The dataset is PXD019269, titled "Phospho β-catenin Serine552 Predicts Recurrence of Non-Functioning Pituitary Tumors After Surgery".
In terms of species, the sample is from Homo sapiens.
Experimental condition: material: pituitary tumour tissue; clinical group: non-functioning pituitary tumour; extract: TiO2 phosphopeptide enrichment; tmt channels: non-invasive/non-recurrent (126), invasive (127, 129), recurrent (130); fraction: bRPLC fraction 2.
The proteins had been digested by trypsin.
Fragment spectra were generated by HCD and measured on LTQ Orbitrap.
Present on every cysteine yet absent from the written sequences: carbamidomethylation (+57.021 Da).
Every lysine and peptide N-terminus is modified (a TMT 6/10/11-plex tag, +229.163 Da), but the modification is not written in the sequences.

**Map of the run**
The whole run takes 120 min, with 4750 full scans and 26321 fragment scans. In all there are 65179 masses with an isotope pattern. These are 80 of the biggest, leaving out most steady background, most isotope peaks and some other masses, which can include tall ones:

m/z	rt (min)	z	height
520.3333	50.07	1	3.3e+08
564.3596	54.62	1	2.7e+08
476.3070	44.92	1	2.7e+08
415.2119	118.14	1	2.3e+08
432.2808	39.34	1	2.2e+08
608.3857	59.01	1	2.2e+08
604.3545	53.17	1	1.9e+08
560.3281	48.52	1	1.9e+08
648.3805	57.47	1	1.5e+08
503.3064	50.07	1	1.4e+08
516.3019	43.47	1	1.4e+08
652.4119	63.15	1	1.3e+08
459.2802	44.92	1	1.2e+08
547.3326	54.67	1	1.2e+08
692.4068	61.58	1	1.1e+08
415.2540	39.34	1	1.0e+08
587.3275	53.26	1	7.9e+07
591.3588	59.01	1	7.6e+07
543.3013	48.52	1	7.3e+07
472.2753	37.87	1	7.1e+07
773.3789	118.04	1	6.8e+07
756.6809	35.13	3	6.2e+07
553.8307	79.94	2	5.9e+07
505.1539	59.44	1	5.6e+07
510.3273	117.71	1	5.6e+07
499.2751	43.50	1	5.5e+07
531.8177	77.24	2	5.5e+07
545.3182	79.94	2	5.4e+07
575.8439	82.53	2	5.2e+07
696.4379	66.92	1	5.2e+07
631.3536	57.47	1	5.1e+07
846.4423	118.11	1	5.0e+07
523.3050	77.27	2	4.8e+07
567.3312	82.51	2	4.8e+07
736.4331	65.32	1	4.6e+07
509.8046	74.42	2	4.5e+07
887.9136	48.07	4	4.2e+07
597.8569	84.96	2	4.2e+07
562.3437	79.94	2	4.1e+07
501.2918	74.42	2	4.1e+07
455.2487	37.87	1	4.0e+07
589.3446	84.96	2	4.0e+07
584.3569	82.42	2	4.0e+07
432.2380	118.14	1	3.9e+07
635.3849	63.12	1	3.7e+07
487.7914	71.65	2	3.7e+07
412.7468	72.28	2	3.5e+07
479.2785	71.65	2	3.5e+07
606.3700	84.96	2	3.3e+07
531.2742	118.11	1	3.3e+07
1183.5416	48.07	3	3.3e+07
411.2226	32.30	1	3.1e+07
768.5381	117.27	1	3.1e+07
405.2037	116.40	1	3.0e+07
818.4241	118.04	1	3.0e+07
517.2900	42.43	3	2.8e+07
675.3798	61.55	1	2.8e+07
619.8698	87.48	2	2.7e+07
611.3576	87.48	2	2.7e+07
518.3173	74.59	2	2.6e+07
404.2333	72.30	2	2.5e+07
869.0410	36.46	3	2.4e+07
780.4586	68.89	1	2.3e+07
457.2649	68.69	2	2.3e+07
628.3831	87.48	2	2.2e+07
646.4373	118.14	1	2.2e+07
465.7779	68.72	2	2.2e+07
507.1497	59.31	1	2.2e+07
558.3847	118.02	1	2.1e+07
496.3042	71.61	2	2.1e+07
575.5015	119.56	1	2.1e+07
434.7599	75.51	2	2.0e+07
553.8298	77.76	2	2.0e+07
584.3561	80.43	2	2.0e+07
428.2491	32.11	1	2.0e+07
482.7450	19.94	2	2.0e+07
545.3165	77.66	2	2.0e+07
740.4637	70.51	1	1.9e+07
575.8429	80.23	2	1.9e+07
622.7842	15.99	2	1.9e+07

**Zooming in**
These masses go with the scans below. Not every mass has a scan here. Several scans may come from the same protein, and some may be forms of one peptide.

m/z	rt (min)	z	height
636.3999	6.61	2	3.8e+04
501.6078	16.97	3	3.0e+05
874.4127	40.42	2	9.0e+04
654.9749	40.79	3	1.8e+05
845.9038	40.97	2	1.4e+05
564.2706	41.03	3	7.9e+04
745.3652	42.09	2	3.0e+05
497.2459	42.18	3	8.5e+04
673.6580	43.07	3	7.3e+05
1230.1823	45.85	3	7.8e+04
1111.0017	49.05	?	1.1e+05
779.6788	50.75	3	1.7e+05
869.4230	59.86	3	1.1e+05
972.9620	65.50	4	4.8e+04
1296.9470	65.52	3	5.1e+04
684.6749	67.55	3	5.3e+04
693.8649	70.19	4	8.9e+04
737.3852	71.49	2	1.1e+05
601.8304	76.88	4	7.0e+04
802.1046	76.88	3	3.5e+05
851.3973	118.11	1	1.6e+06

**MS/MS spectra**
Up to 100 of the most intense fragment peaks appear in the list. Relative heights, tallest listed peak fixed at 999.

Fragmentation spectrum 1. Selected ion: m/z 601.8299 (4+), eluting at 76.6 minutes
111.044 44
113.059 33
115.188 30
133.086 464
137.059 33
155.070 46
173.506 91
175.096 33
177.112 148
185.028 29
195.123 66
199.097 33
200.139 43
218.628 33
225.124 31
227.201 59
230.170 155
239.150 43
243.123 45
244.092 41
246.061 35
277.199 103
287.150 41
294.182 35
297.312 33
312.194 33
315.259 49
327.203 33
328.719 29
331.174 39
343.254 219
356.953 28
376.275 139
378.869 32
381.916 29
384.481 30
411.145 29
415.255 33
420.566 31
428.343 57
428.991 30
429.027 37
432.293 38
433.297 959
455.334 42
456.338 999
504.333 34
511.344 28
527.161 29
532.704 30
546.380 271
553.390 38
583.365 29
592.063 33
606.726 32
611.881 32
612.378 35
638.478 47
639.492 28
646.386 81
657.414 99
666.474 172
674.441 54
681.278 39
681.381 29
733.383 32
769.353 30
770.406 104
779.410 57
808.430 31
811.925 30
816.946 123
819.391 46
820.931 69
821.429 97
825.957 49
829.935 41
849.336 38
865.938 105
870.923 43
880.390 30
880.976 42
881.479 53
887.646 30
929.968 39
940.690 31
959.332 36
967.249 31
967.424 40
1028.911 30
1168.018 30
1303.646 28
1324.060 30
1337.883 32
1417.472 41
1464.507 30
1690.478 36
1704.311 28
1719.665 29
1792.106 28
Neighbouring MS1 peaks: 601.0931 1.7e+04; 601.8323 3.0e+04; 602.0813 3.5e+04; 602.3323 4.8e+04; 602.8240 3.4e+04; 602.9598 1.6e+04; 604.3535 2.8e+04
Ranking:
1. LIPITGGNARS(+79.97)PEDQLGK [98%]
Assignments: 230.170 = intact tag | 244.092 = int. DQ | 294.182 = int. PIT-H2O | 312.194 = int. PIT | 315.259 = a1 | 343.254 = b1 | 376.275 = y1 | 428.343 = a2 | 433.297 = y2 | 456.338 = b2 | 546.380 = y3 | 553.390 = b3 | 611.881 = b10^2 | 612.378 = b10^2+i | 638.478 = a4 | 646.386 = b11-H3PO4^2 | 657.414 = y4-NH3 | 666.474 = b4 | 674.441 = y4 | 770.406 = y13-H3PO4^2 | 808.430 = b13^2 | 816.946 = b14-H3PO4^2 | 819.391 = y13^2 | 820.931 = y14-H3PO4^2 | 821.429 = y14-H3PO4^2+i | 865.938 = b14^2 | 880.976 = b15-H3PO4^2 | 881.479 = b15-H3PO4^2+i | 929.968 = b15^2

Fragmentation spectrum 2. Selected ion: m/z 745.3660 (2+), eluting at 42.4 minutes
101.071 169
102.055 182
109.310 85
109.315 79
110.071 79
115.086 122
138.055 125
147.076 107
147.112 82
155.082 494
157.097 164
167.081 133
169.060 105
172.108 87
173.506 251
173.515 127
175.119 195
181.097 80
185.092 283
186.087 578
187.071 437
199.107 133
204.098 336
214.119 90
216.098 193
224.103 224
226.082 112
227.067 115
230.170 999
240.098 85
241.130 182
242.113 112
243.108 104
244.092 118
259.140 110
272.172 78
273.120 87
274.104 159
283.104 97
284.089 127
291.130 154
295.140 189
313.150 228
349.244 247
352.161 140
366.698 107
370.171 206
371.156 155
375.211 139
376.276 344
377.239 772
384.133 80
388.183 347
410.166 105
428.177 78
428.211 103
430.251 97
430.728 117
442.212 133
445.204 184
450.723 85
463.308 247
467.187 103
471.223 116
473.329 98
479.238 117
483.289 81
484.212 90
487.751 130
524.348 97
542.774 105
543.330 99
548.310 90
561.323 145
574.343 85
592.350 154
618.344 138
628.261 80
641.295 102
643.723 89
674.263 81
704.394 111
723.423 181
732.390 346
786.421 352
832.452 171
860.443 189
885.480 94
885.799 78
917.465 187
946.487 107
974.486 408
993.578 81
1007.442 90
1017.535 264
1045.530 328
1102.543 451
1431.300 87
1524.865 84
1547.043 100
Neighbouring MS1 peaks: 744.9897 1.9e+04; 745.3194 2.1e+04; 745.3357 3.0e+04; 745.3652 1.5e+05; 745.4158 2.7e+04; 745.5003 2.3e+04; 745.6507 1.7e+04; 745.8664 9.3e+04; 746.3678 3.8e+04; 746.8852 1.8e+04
Ranking:
1. FPSGNQGGAGPSQG [99%]
Assignments: 101.071 = Imm-Q | 186.087 = y2-H2O | 187.071 = y2-NH3 | 204.098 = y2 | 224.103 = int. PSG-H2O | 230.170 = intact tag | 242.113 = int. PSG | 243.108 = int. QGG | 273.120 = y3-H2O | 274.104 = y3-NH3 | 291.130 = y3 | 295.140 = int. PSQ-H2O | 313.150 = int. PSQ | 349.244 = a1 | 370.171 = y4-H2O | 371.156 = y4-NH3 | 377.239 = b1 | 388.183 = y4 | 428.177 = y5-NH3 | 445.204 = y5 | 484.212 = int. PSGNQ | 561.323 = b3 | 618.344 = b4 | 704.394 = a5 | 732.390 = b5 | 832.452 = a6 | 860.443 = b6 | 917.465 = b7 | 974.486 = b8 | 1017.535 = a9 | 1045.530 = b9 | 1102.543 = b10

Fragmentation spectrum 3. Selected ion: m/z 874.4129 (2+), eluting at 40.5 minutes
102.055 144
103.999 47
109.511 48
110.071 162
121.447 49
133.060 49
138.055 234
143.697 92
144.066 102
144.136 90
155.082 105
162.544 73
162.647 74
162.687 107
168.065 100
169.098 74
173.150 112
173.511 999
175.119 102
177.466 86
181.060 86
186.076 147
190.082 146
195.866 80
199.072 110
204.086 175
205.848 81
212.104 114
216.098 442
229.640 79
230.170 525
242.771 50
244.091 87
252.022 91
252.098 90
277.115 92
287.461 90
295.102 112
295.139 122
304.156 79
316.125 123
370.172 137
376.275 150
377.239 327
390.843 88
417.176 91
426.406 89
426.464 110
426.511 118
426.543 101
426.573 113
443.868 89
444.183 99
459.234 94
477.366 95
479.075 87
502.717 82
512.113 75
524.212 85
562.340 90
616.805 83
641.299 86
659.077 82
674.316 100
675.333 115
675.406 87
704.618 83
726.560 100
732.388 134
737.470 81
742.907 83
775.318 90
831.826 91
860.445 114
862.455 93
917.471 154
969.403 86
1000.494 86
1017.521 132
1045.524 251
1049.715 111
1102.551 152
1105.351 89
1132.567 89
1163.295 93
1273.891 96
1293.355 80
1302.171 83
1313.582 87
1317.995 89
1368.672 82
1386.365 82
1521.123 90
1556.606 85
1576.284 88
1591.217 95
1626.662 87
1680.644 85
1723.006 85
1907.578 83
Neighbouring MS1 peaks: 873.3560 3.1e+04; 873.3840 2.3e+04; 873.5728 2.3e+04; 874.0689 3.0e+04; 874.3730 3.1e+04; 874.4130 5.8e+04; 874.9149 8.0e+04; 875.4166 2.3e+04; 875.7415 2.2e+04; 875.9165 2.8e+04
Relative to scan 2, this peptide measures about 258.09 Da heavier. The peaks in common include scan 2's b1, b5, b6, b7, b9 and b10.
Ranking:
1. FPSGNQGGAGPSQGSGGG [90%]
Assignments: 133.060 = y2 | 190.082 = y3 | 230.170 = intact tag | 277.115 = y4 | 316.125 = y5-H2O | 377.239 = b1 | 444.183 = y6-H2O | 732.388 = b5 | 860.445 = b6 | 917.471 = b7 | 1045.524 = b9 | 1102.551 = b10

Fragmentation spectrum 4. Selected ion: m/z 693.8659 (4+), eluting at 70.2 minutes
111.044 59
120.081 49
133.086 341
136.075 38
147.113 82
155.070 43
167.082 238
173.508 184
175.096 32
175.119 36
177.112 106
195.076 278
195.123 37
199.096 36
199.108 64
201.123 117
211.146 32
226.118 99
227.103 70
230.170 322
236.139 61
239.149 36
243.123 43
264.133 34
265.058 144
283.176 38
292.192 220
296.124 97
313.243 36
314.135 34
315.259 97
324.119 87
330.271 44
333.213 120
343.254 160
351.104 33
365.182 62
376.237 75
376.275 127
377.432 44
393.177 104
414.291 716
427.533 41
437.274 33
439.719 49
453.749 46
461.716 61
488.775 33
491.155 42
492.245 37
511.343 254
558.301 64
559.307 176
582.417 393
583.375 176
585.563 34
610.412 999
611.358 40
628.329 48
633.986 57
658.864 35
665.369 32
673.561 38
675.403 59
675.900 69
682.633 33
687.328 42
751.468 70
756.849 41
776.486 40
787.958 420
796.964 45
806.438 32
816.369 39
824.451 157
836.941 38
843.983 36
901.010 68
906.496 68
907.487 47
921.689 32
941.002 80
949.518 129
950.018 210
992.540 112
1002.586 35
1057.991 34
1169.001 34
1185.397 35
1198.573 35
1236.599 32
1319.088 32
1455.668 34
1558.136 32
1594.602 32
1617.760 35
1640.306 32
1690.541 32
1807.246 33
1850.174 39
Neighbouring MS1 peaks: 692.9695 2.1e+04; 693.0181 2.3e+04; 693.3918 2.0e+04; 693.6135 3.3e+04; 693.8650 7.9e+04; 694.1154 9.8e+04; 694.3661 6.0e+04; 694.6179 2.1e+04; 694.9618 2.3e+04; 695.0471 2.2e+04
Ranking: no confident match

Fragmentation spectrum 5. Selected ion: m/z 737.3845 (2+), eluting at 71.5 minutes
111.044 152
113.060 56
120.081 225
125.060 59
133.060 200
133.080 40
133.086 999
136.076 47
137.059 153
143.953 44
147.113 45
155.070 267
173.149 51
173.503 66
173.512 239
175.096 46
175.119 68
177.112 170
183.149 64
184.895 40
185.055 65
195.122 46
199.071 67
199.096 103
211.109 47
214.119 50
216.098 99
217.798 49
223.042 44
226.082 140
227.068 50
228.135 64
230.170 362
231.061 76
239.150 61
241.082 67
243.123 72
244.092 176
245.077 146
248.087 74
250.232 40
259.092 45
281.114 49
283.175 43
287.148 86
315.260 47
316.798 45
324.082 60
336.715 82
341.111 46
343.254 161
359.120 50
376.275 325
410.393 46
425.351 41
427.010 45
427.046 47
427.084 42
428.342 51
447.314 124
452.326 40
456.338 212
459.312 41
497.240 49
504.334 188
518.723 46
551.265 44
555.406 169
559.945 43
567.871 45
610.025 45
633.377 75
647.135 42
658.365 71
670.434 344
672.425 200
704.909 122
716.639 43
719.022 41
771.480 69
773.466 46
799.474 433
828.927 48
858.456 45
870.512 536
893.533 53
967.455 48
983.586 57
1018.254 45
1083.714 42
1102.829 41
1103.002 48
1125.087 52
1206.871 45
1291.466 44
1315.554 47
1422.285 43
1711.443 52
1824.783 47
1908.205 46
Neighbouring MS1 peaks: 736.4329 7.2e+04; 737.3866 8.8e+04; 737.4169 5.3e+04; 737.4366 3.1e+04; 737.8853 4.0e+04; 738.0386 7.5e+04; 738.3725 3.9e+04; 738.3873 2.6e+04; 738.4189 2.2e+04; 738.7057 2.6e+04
Ranking:
1. LIVDEAINEDN [99%]
Assignments: 133.060 = y1 | 230.170 = intact tag | 231.061 = y2-NH3 | 248.087 = y2 | 315.260 = a1 | 343.254 = b1 | 359.120 = y3-H2O | 428.342 = a2 | 456.338 = b2 | 555.406 = b3 | 670.434 = b4 | 771.480 = a5 | 799.474 = b5 | 870.512 = b6

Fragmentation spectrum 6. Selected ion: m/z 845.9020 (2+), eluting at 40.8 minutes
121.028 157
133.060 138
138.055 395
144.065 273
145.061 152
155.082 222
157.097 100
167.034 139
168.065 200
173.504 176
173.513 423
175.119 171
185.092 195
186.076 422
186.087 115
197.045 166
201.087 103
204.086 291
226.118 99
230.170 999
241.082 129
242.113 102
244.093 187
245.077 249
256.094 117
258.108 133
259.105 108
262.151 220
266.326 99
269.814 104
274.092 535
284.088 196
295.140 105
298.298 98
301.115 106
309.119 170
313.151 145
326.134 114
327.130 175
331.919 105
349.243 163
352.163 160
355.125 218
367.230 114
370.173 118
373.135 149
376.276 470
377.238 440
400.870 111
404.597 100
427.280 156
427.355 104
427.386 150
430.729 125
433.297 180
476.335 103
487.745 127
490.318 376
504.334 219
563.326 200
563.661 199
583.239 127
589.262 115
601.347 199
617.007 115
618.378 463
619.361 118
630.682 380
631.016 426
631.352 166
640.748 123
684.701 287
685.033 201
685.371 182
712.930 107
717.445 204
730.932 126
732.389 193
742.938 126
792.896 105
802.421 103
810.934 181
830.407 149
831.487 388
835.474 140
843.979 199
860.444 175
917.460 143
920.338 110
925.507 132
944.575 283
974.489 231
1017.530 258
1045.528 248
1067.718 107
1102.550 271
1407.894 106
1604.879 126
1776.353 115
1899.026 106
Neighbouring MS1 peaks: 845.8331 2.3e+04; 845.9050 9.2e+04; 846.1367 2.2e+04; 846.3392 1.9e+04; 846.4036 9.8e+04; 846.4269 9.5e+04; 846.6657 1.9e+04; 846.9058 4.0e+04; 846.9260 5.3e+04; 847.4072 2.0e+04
Relative to scan 3, this peptide measures about 57.02 Da lighter. The peaks in common include scan 3's b1, b5, b6, b7, b9, b10 and y2.
Ranking:
1. FPSGNQGGAGPSQGSGG [90%]
Assignments: 133.060 = y2 | 230.170 = intact tag | 259.105 = y4-H2O | 349.243 = a1 | 377.238 = b1 | 589.262 = y7 | 732.389 = b5 | 860.444 = b6 | 917.460 = b7 | 974.489 = b8 | 1017.530 = a9 | 1045.528 = b9 | 1102.550 = b10

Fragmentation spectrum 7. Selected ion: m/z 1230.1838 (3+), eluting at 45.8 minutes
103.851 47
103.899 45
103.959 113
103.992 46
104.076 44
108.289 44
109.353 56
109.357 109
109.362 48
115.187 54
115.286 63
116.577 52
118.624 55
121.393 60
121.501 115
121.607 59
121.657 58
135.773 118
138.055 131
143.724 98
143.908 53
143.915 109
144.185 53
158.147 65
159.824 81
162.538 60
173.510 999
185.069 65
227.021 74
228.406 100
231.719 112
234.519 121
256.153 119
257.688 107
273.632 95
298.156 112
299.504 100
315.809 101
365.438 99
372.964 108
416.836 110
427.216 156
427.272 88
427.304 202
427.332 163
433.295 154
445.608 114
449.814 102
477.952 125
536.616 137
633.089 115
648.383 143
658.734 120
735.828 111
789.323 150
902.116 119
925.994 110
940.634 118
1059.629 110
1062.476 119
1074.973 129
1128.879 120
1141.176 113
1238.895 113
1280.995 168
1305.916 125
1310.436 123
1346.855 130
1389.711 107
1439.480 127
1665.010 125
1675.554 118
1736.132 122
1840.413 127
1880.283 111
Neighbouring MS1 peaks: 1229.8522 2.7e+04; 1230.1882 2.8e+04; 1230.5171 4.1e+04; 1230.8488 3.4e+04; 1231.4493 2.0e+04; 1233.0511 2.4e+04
Ranking: unknown

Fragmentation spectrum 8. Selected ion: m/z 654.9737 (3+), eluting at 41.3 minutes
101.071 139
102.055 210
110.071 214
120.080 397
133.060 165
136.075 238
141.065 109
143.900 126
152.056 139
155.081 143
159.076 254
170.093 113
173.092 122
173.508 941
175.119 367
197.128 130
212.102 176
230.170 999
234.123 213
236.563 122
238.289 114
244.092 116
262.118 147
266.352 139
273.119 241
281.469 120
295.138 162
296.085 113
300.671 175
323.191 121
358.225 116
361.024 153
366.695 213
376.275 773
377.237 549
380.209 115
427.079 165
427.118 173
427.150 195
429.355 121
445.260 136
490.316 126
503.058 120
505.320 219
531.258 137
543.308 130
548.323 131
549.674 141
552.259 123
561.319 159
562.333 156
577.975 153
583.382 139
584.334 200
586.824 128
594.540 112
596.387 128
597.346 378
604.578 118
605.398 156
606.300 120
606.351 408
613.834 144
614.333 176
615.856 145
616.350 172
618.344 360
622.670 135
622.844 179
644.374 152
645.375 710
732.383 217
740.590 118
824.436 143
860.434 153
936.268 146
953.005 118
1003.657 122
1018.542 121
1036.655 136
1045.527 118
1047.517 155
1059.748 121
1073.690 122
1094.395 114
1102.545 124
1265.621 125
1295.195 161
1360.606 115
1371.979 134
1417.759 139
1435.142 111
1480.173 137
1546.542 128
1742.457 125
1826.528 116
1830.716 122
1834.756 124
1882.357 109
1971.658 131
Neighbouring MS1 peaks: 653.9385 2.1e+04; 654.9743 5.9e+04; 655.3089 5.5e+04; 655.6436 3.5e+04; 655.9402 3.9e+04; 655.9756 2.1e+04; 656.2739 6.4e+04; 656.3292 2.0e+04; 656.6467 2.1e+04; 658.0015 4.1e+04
Compared with scan 3, the neutral mass is about 215.09 Da heavier. Shared peaks include scan 3's b1, b5, b6, b9, b10 and y2.
Ranking:
1. FPSGNQGGAGPSQGSGGGTGG [90%]
Assignments: 101.071 = Imm-Q | 120.080 = Imm-F | 133.060 = y2 | 230.170 = intact tag | 273.119 = y4-H2O | 377.237 = b1 | 543.308 = b3-H2O | 561.319 = b3 | 618.344 = b4 | 732.383 = b5 | 860.434 = b6 | 1045.527 = b9 | 1102.545 = b10

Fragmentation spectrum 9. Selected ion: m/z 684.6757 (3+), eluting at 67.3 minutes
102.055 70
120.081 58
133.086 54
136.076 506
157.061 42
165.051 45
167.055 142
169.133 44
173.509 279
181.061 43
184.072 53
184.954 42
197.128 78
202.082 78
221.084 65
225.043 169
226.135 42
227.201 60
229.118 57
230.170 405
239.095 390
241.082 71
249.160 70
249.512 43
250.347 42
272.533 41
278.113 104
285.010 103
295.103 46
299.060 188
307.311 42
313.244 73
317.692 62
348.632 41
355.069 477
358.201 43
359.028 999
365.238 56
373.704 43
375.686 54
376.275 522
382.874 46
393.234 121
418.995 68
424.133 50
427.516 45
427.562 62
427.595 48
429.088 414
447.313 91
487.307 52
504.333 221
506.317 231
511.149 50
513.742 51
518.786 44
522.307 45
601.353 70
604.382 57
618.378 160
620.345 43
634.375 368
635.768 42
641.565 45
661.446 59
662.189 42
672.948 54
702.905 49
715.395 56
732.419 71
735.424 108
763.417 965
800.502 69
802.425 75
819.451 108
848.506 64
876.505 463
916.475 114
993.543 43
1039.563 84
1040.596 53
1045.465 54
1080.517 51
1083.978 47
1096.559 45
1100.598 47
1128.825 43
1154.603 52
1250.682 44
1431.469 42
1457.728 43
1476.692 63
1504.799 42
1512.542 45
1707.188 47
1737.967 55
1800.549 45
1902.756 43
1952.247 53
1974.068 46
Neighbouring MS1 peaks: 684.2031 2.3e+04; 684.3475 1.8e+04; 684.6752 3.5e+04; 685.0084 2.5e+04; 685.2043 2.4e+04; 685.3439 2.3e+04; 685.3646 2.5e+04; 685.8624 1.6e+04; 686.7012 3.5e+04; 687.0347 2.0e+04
Ranking:
1. YLQEIY(+79.97)NSNNQK [90%]
2. YLQEIYNS(+79.97)NNQK [5%]
Assignments (top candidate): 102.055 = Imm-E | 136.076 = Imm-Y | 230.170 = intact tag | 358.201 = y4-NH3^2 | 365.238 = a1 | 376.275 = y1 | 393.234 = b1 | 487.307 = y2-NH3 | 504.333 = y2 | 506.317 = b2 | 601.353 = y3-NH3 | 618.378 = y3 | 634.375 = b3 | 715.395 = y4-NH3 | 732.419 = y4 | 735.424 = a4 | 763.417 = b4 | 802.425 = y5-NH3 | 819.451 = y5 | 848.506 = a5 | 876.505 = b5 | 916.475 = y6-NH3

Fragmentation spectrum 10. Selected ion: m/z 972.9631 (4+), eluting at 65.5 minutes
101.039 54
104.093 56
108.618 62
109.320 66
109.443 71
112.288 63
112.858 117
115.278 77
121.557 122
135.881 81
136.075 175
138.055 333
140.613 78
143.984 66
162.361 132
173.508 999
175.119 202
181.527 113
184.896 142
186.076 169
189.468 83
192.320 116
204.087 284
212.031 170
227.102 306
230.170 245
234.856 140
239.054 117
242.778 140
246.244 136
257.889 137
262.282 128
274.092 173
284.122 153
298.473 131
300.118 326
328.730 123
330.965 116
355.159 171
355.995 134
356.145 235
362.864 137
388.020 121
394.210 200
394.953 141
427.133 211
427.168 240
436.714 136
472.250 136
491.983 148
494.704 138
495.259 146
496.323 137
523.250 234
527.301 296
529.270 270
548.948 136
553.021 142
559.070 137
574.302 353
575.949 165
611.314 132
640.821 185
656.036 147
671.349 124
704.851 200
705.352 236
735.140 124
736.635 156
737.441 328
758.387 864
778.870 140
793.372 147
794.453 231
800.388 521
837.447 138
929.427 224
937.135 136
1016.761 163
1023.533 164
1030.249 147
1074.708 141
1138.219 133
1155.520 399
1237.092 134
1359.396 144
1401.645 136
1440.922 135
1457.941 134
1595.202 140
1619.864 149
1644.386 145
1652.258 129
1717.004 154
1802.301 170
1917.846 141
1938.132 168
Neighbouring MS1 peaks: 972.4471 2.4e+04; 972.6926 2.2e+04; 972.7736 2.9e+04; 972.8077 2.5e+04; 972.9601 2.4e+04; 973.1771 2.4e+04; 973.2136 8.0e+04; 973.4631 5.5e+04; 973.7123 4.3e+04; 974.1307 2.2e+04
Ranking:
1. ESQPSPPAQEAGYSTLAQSYPSDLPEEPSSPQER [90%]
Assignments: 136.075 = Imm-Y | 175.119 = y1 | 230.170 = intact tag | 529.270 = y4 | 574.302 = b3 | 671.349 = b4 | 758.387 = b5 | 800.388 = y7 | 929.427 = y8 | 1023.533 = b8 | 1155.520 = y10

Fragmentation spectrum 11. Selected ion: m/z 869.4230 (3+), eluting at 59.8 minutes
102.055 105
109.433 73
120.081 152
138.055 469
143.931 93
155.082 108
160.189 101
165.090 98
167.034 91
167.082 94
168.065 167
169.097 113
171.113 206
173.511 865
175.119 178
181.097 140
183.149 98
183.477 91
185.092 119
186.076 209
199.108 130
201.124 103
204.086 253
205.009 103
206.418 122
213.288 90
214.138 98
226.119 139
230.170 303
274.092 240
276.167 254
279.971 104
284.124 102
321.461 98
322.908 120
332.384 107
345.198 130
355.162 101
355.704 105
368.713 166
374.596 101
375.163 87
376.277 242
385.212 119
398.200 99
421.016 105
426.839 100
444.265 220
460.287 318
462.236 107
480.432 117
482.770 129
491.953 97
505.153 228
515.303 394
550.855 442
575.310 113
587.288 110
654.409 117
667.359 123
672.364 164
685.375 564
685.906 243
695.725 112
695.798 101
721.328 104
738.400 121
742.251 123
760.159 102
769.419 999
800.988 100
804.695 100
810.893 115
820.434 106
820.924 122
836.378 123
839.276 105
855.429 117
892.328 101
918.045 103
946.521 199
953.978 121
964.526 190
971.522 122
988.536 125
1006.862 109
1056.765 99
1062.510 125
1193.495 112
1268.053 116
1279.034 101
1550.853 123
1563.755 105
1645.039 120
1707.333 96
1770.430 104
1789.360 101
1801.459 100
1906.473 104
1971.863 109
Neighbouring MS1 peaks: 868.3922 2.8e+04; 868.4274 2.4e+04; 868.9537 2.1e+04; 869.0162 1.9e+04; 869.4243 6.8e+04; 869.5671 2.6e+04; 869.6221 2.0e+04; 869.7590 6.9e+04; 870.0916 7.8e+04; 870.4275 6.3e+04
Ranking:
1. DVATS(+79.97)PISPTENNTTPPDALTR [80%]
2. DVAT(+79.97)SPISPTENNTTPPDALTR [15%]
3. DVATSPIS(+79.97)PTENNTTPPDALTR [5%]
Assignments (top candidate): 102.055 = Imm-E | 175.119 = y1 | 230.170 = intact tag | 276.167 = y2 | 284.124 = int. PDA | 345.198 = b1 | 385.212 = y7^2 | 444.265 = b2 | 460.287 = y4 | 515.303 = b3 | 575.310 = y5 | 672.364 = y6 | 685.375 = b5-H3PO4 | 769.419 = y7 | 855.429 = y16-NH3^2 | 971.522 = y9 | 1062.510 = b8-H2O

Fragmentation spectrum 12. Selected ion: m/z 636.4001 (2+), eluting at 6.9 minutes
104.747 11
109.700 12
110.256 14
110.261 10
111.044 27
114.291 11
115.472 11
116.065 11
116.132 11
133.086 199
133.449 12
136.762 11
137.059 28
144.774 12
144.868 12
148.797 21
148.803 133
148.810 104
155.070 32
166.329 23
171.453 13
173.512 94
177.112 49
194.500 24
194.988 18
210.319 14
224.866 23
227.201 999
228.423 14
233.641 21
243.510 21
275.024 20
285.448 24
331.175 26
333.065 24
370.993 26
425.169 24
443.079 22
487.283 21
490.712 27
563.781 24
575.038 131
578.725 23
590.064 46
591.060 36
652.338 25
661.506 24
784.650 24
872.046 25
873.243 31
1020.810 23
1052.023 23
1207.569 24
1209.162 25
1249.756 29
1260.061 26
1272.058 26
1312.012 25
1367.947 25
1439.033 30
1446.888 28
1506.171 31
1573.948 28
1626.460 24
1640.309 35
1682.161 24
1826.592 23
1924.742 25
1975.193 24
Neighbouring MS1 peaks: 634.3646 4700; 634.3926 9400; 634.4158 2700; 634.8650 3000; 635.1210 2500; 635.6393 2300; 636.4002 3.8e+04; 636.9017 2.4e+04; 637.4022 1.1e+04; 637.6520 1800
Ranking: not identified

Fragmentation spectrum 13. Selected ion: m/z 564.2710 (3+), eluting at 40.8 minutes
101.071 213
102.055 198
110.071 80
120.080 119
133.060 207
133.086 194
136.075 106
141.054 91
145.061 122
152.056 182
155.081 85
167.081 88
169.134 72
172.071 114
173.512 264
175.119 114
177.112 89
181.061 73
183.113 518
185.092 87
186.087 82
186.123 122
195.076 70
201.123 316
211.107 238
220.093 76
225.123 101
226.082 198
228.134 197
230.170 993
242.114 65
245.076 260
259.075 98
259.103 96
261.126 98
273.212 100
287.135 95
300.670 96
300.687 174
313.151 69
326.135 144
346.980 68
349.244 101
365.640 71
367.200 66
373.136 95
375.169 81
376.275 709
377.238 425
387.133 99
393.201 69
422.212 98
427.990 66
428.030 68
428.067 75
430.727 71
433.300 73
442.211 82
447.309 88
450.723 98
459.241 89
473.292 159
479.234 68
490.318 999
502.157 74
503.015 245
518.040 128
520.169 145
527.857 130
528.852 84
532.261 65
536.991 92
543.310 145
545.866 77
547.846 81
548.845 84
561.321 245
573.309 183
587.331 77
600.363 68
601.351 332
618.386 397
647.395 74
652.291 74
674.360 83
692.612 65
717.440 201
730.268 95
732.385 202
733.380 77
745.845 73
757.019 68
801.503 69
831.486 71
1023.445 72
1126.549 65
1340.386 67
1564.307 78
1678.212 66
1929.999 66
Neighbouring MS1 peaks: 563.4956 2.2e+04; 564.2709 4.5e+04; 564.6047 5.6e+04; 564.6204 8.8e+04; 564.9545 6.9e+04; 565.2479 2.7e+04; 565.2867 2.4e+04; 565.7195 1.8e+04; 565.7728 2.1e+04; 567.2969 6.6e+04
The same neutral mass as scan 6, in a different charge state and at about the same time. Recurring here: scan 6's b1, b5 and y2.
Ranking:
1. FPSGNQGGAGPSQGSGG [85%]
Assignments: 101.071 = Imm-Q | 120.080 = Imm-F | 133.060 = y2 | 220.093 = y3 | 230.170 = intact tag | 259.103 = y4-H2O | 349.244 = a1 | 377.238 = b1 | 543.310 = b3-H2O | 561.321 = b3 | 732.385 = b5

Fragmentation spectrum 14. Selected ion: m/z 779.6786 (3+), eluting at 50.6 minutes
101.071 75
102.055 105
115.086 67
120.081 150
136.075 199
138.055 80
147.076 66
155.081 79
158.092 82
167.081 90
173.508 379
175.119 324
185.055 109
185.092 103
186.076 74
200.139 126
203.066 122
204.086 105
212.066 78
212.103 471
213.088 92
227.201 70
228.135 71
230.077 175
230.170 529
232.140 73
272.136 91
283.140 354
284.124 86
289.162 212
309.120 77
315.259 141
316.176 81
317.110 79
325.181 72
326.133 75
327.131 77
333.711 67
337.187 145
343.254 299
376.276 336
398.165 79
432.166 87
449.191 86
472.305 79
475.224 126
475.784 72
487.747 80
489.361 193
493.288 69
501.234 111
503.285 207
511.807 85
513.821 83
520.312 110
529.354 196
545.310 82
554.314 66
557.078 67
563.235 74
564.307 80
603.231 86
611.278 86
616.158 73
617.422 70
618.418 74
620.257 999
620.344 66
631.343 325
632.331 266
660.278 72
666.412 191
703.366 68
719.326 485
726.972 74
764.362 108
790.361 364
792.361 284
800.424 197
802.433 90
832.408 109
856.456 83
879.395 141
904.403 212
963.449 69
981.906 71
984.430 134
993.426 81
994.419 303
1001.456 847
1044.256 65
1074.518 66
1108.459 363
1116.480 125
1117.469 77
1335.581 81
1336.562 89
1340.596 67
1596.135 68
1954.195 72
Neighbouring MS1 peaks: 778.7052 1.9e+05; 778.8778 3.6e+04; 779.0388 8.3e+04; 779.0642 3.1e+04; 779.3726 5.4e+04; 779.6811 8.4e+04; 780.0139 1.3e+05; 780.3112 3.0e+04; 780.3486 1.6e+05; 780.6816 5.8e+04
Ranking:
1. LCQ(+0.98)CSDNIDPNAVGNCNR [95%]
Assignments: 158.092 = y1-NH3 | 175.119 = y1 | 185.055 = int. SD-H2O | 185.092 = int. DP-CO | 200.139 = int. NI-CO | 203.066 = int. SD | 212.103 = int. PN | 213.088 = int. DP | 228.135 = int. NI | 230.077 = int. DN | 230.170 = intact tag | 272.136 = y2-NH3 | 283.140 = int. PNA | 289.162 = y2 | 315.259 = a1 | 317.110 = int. SDN | 327.131 = int. DPN | 343.254 = b1 | 398.165 = int. DPNA | 432.166 = y3-NH3 | 449.191 = y3 | 501.234 = y9^2 | 503.285 = b2 | 563.235 = y4 | 603.231 = y5-NH3 | 620.257 = y5 | 632.331 = b3 | 719.326 = y6 | 764.362 = a4 | 790.361 = y7 | 792.361 = b4 | 879.395 = b5 | 904.403 = y8 | 984.430 = y9-NH3 | 994.419 = b6 | 1001.456 = y9 | 1108.459 = b7 | 1116.480 = y10 | 1336.562 = b9

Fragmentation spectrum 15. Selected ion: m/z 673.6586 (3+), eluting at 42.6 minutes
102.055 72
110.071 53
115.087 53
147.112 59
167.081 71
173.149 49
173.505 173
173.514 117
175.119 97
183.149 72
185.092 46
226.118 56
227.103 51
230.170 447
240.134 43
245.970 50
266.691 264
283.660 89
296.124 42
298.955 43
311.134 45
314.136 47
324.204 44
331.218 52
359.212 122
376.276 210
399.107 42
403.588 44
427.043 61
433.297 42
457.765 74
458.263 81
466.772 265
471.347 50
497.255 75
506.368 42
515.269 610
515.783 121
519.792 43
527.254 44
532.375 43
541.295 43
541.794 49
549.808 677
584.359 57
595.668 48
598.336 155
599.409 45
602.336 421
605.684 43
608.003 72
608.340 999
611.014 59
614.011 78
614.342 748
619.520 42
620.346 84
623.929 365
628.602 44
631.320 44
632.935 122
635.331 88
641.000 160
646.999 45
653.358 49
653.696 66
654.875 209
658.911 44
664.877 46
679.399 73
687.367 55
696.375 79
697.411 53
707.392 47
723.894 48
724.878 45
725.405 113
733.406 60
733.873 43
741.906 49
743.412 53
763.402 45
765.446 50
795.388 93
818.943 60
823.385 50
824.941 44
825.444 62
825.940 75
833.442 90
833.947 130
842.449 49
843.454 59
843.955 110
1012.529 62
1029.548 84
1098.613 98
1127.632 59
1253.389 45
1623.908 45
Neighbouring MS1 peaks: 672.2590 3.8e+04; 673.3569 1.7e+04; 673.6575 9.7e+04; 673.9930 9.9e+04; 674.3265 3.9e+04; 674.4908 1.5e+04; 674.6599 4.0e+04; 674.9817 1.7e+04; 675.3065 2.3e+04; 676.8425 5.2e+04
Ranking:
1. ESS(+79.97)PIPS(+79.97)PTSDRK [80%]
2. ES(+79.97)SPIPS(+79.97)PTSDRK [10%]
Assignments (top candidate): 102.055 = Imm-E | 230.170 = intact tag | 266.691 = y2^2 | 324.204 = y3^2 | 331.218 = a1 | 359.212 = b1 | 376.276 = y1 | 457.765 = y6-H2O^2 | 458.263 = y6-H2O^2+i | 466.772 = y6^2 | 515.269 = b3-H3PO4 | 532.375 = y2 | 549.808 = y8-H3PO4^2 | 641.000 = precursor-H3PO4^3 | 654.875 = y10-H3PO4^2 | 725.405 = b5-H3PO4 | 795.388 = a5 | 823.385 = b5 | 1098.613 = y8-H3PO4

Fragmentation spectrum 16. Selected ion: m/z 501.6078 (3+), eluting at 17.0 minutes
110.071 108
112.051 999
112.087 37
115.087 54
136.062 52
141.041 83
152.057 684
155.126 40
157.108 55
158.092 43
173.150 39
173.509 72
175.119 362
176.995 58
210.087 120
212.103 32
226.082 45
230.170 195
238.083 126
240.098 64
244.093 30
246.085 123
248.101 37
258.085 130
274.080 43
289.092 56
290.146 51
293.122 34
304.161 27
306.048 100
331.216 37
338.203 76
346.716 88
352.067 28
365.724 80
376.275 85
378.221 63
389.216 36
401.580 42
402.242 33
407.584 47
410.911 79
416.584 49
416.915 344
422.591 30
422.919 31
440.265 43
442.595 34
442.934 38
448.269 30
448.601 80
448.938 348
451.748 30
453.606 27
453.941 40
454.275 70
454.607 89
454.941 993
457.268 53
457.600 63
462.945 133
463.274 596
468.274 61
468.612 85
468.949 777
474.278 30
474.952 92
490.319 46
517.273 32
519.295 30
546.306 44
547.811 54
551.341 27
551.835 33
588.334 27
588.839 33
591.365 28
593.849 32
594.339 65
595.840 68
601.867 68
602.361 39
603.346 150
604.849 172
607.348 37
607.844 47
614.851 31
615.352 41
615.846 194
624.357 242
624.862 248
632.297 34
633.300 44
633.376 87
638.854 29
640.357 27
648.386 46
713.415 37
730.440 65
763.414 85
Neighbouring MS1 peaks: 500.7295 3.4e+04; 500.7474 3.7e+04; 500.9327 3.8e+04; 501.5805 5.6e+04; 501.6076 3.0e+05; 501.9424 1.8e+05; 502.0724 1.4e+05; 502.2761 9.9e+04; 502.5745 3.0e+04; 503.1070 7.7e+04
Ranking:
1. TTSRS(+79.97)KER [90%]
Assignments: 112.087 = Imm-R-NH3 | 157.108 = y1-H2O | 158.092 = y1-NH3 | 175.119 = y1 | 230.170 = intact tag | 304.161 = y2 | 331.216 = b1 | 338.203 = b4^2 | 365.724 = y4-H3PO4^2 | 468.949 = precursor-H3PO4^3 | 519.295 = b3 | 551.341 = b6-H3PO4^2 | 730.440 = y4-H3PO4

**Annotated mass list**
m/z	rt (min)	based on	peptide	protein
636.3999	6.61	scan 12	unknown	-
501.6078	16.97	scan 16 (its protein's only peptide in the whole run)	TTSRS(+79.97)KER	SAFB2 (rests on one peptide)
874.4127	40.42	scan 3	FPSGNQGGAGPSQGSGGG	VCP
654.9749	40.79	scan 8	FPSGNQGGAGPSQGSGGGTGG	VCP
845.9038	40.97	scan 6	FPSGNQGGAGPSQGSGG	VCP
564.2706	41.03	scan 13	FPSGNQGGAGPSQGSGG	VCP
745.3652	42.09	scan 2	FPSGNQGGAGPSQG	VCP
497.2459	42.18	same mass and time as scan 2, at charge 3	FPSGNQGGAGPSQG	VCP
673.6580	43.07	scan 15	ESS(+79.97)PIPS(+79.97)PTSDRK (site uncertain)	SPTBN1
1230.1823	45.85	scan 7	unknown	-
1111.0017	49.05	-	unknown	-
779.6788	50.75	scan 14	LCQ(+0.98)CSDNIDPNAVGNCNR	LAMC1
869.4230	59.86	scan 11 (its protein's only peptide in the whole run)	DVATS(+79.97)PISPTENNTTPPDALTR (site uncertain)	PAK1 (rests on one peptide)
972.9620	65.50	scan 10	ESQPSPPAQEAGYSTLAQSYPSDLPEEPSSPQER	MAP2
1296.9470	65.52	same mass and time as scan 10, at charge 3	ESQPSPPAQEAGYSTLAQSYPSDLPEEPSSPQER	MAP2
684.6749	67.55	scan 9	YLQEIY(+79.97)NSNNQK (site uncertain)	FGG
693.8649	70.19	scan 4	unknown	-
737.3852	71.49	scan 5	LIVDEAINEDN	VCP
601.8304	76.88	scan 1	LIPITGGNARS(+79.97)PEDQLGK	TASOR
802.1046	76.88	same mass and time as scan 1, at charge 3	LIPITGGNARS(+79.97)PEDQLGK	TASOR
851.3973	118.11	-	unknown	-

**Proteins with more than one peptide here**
- Scans 2, 3, 5, 6, 8 and 13: 5 peptides of Transitional endoplasmic reticulum ATPase (VCP, P55072). These scans cover residues 26-36 and 773-793 of its 806 residues.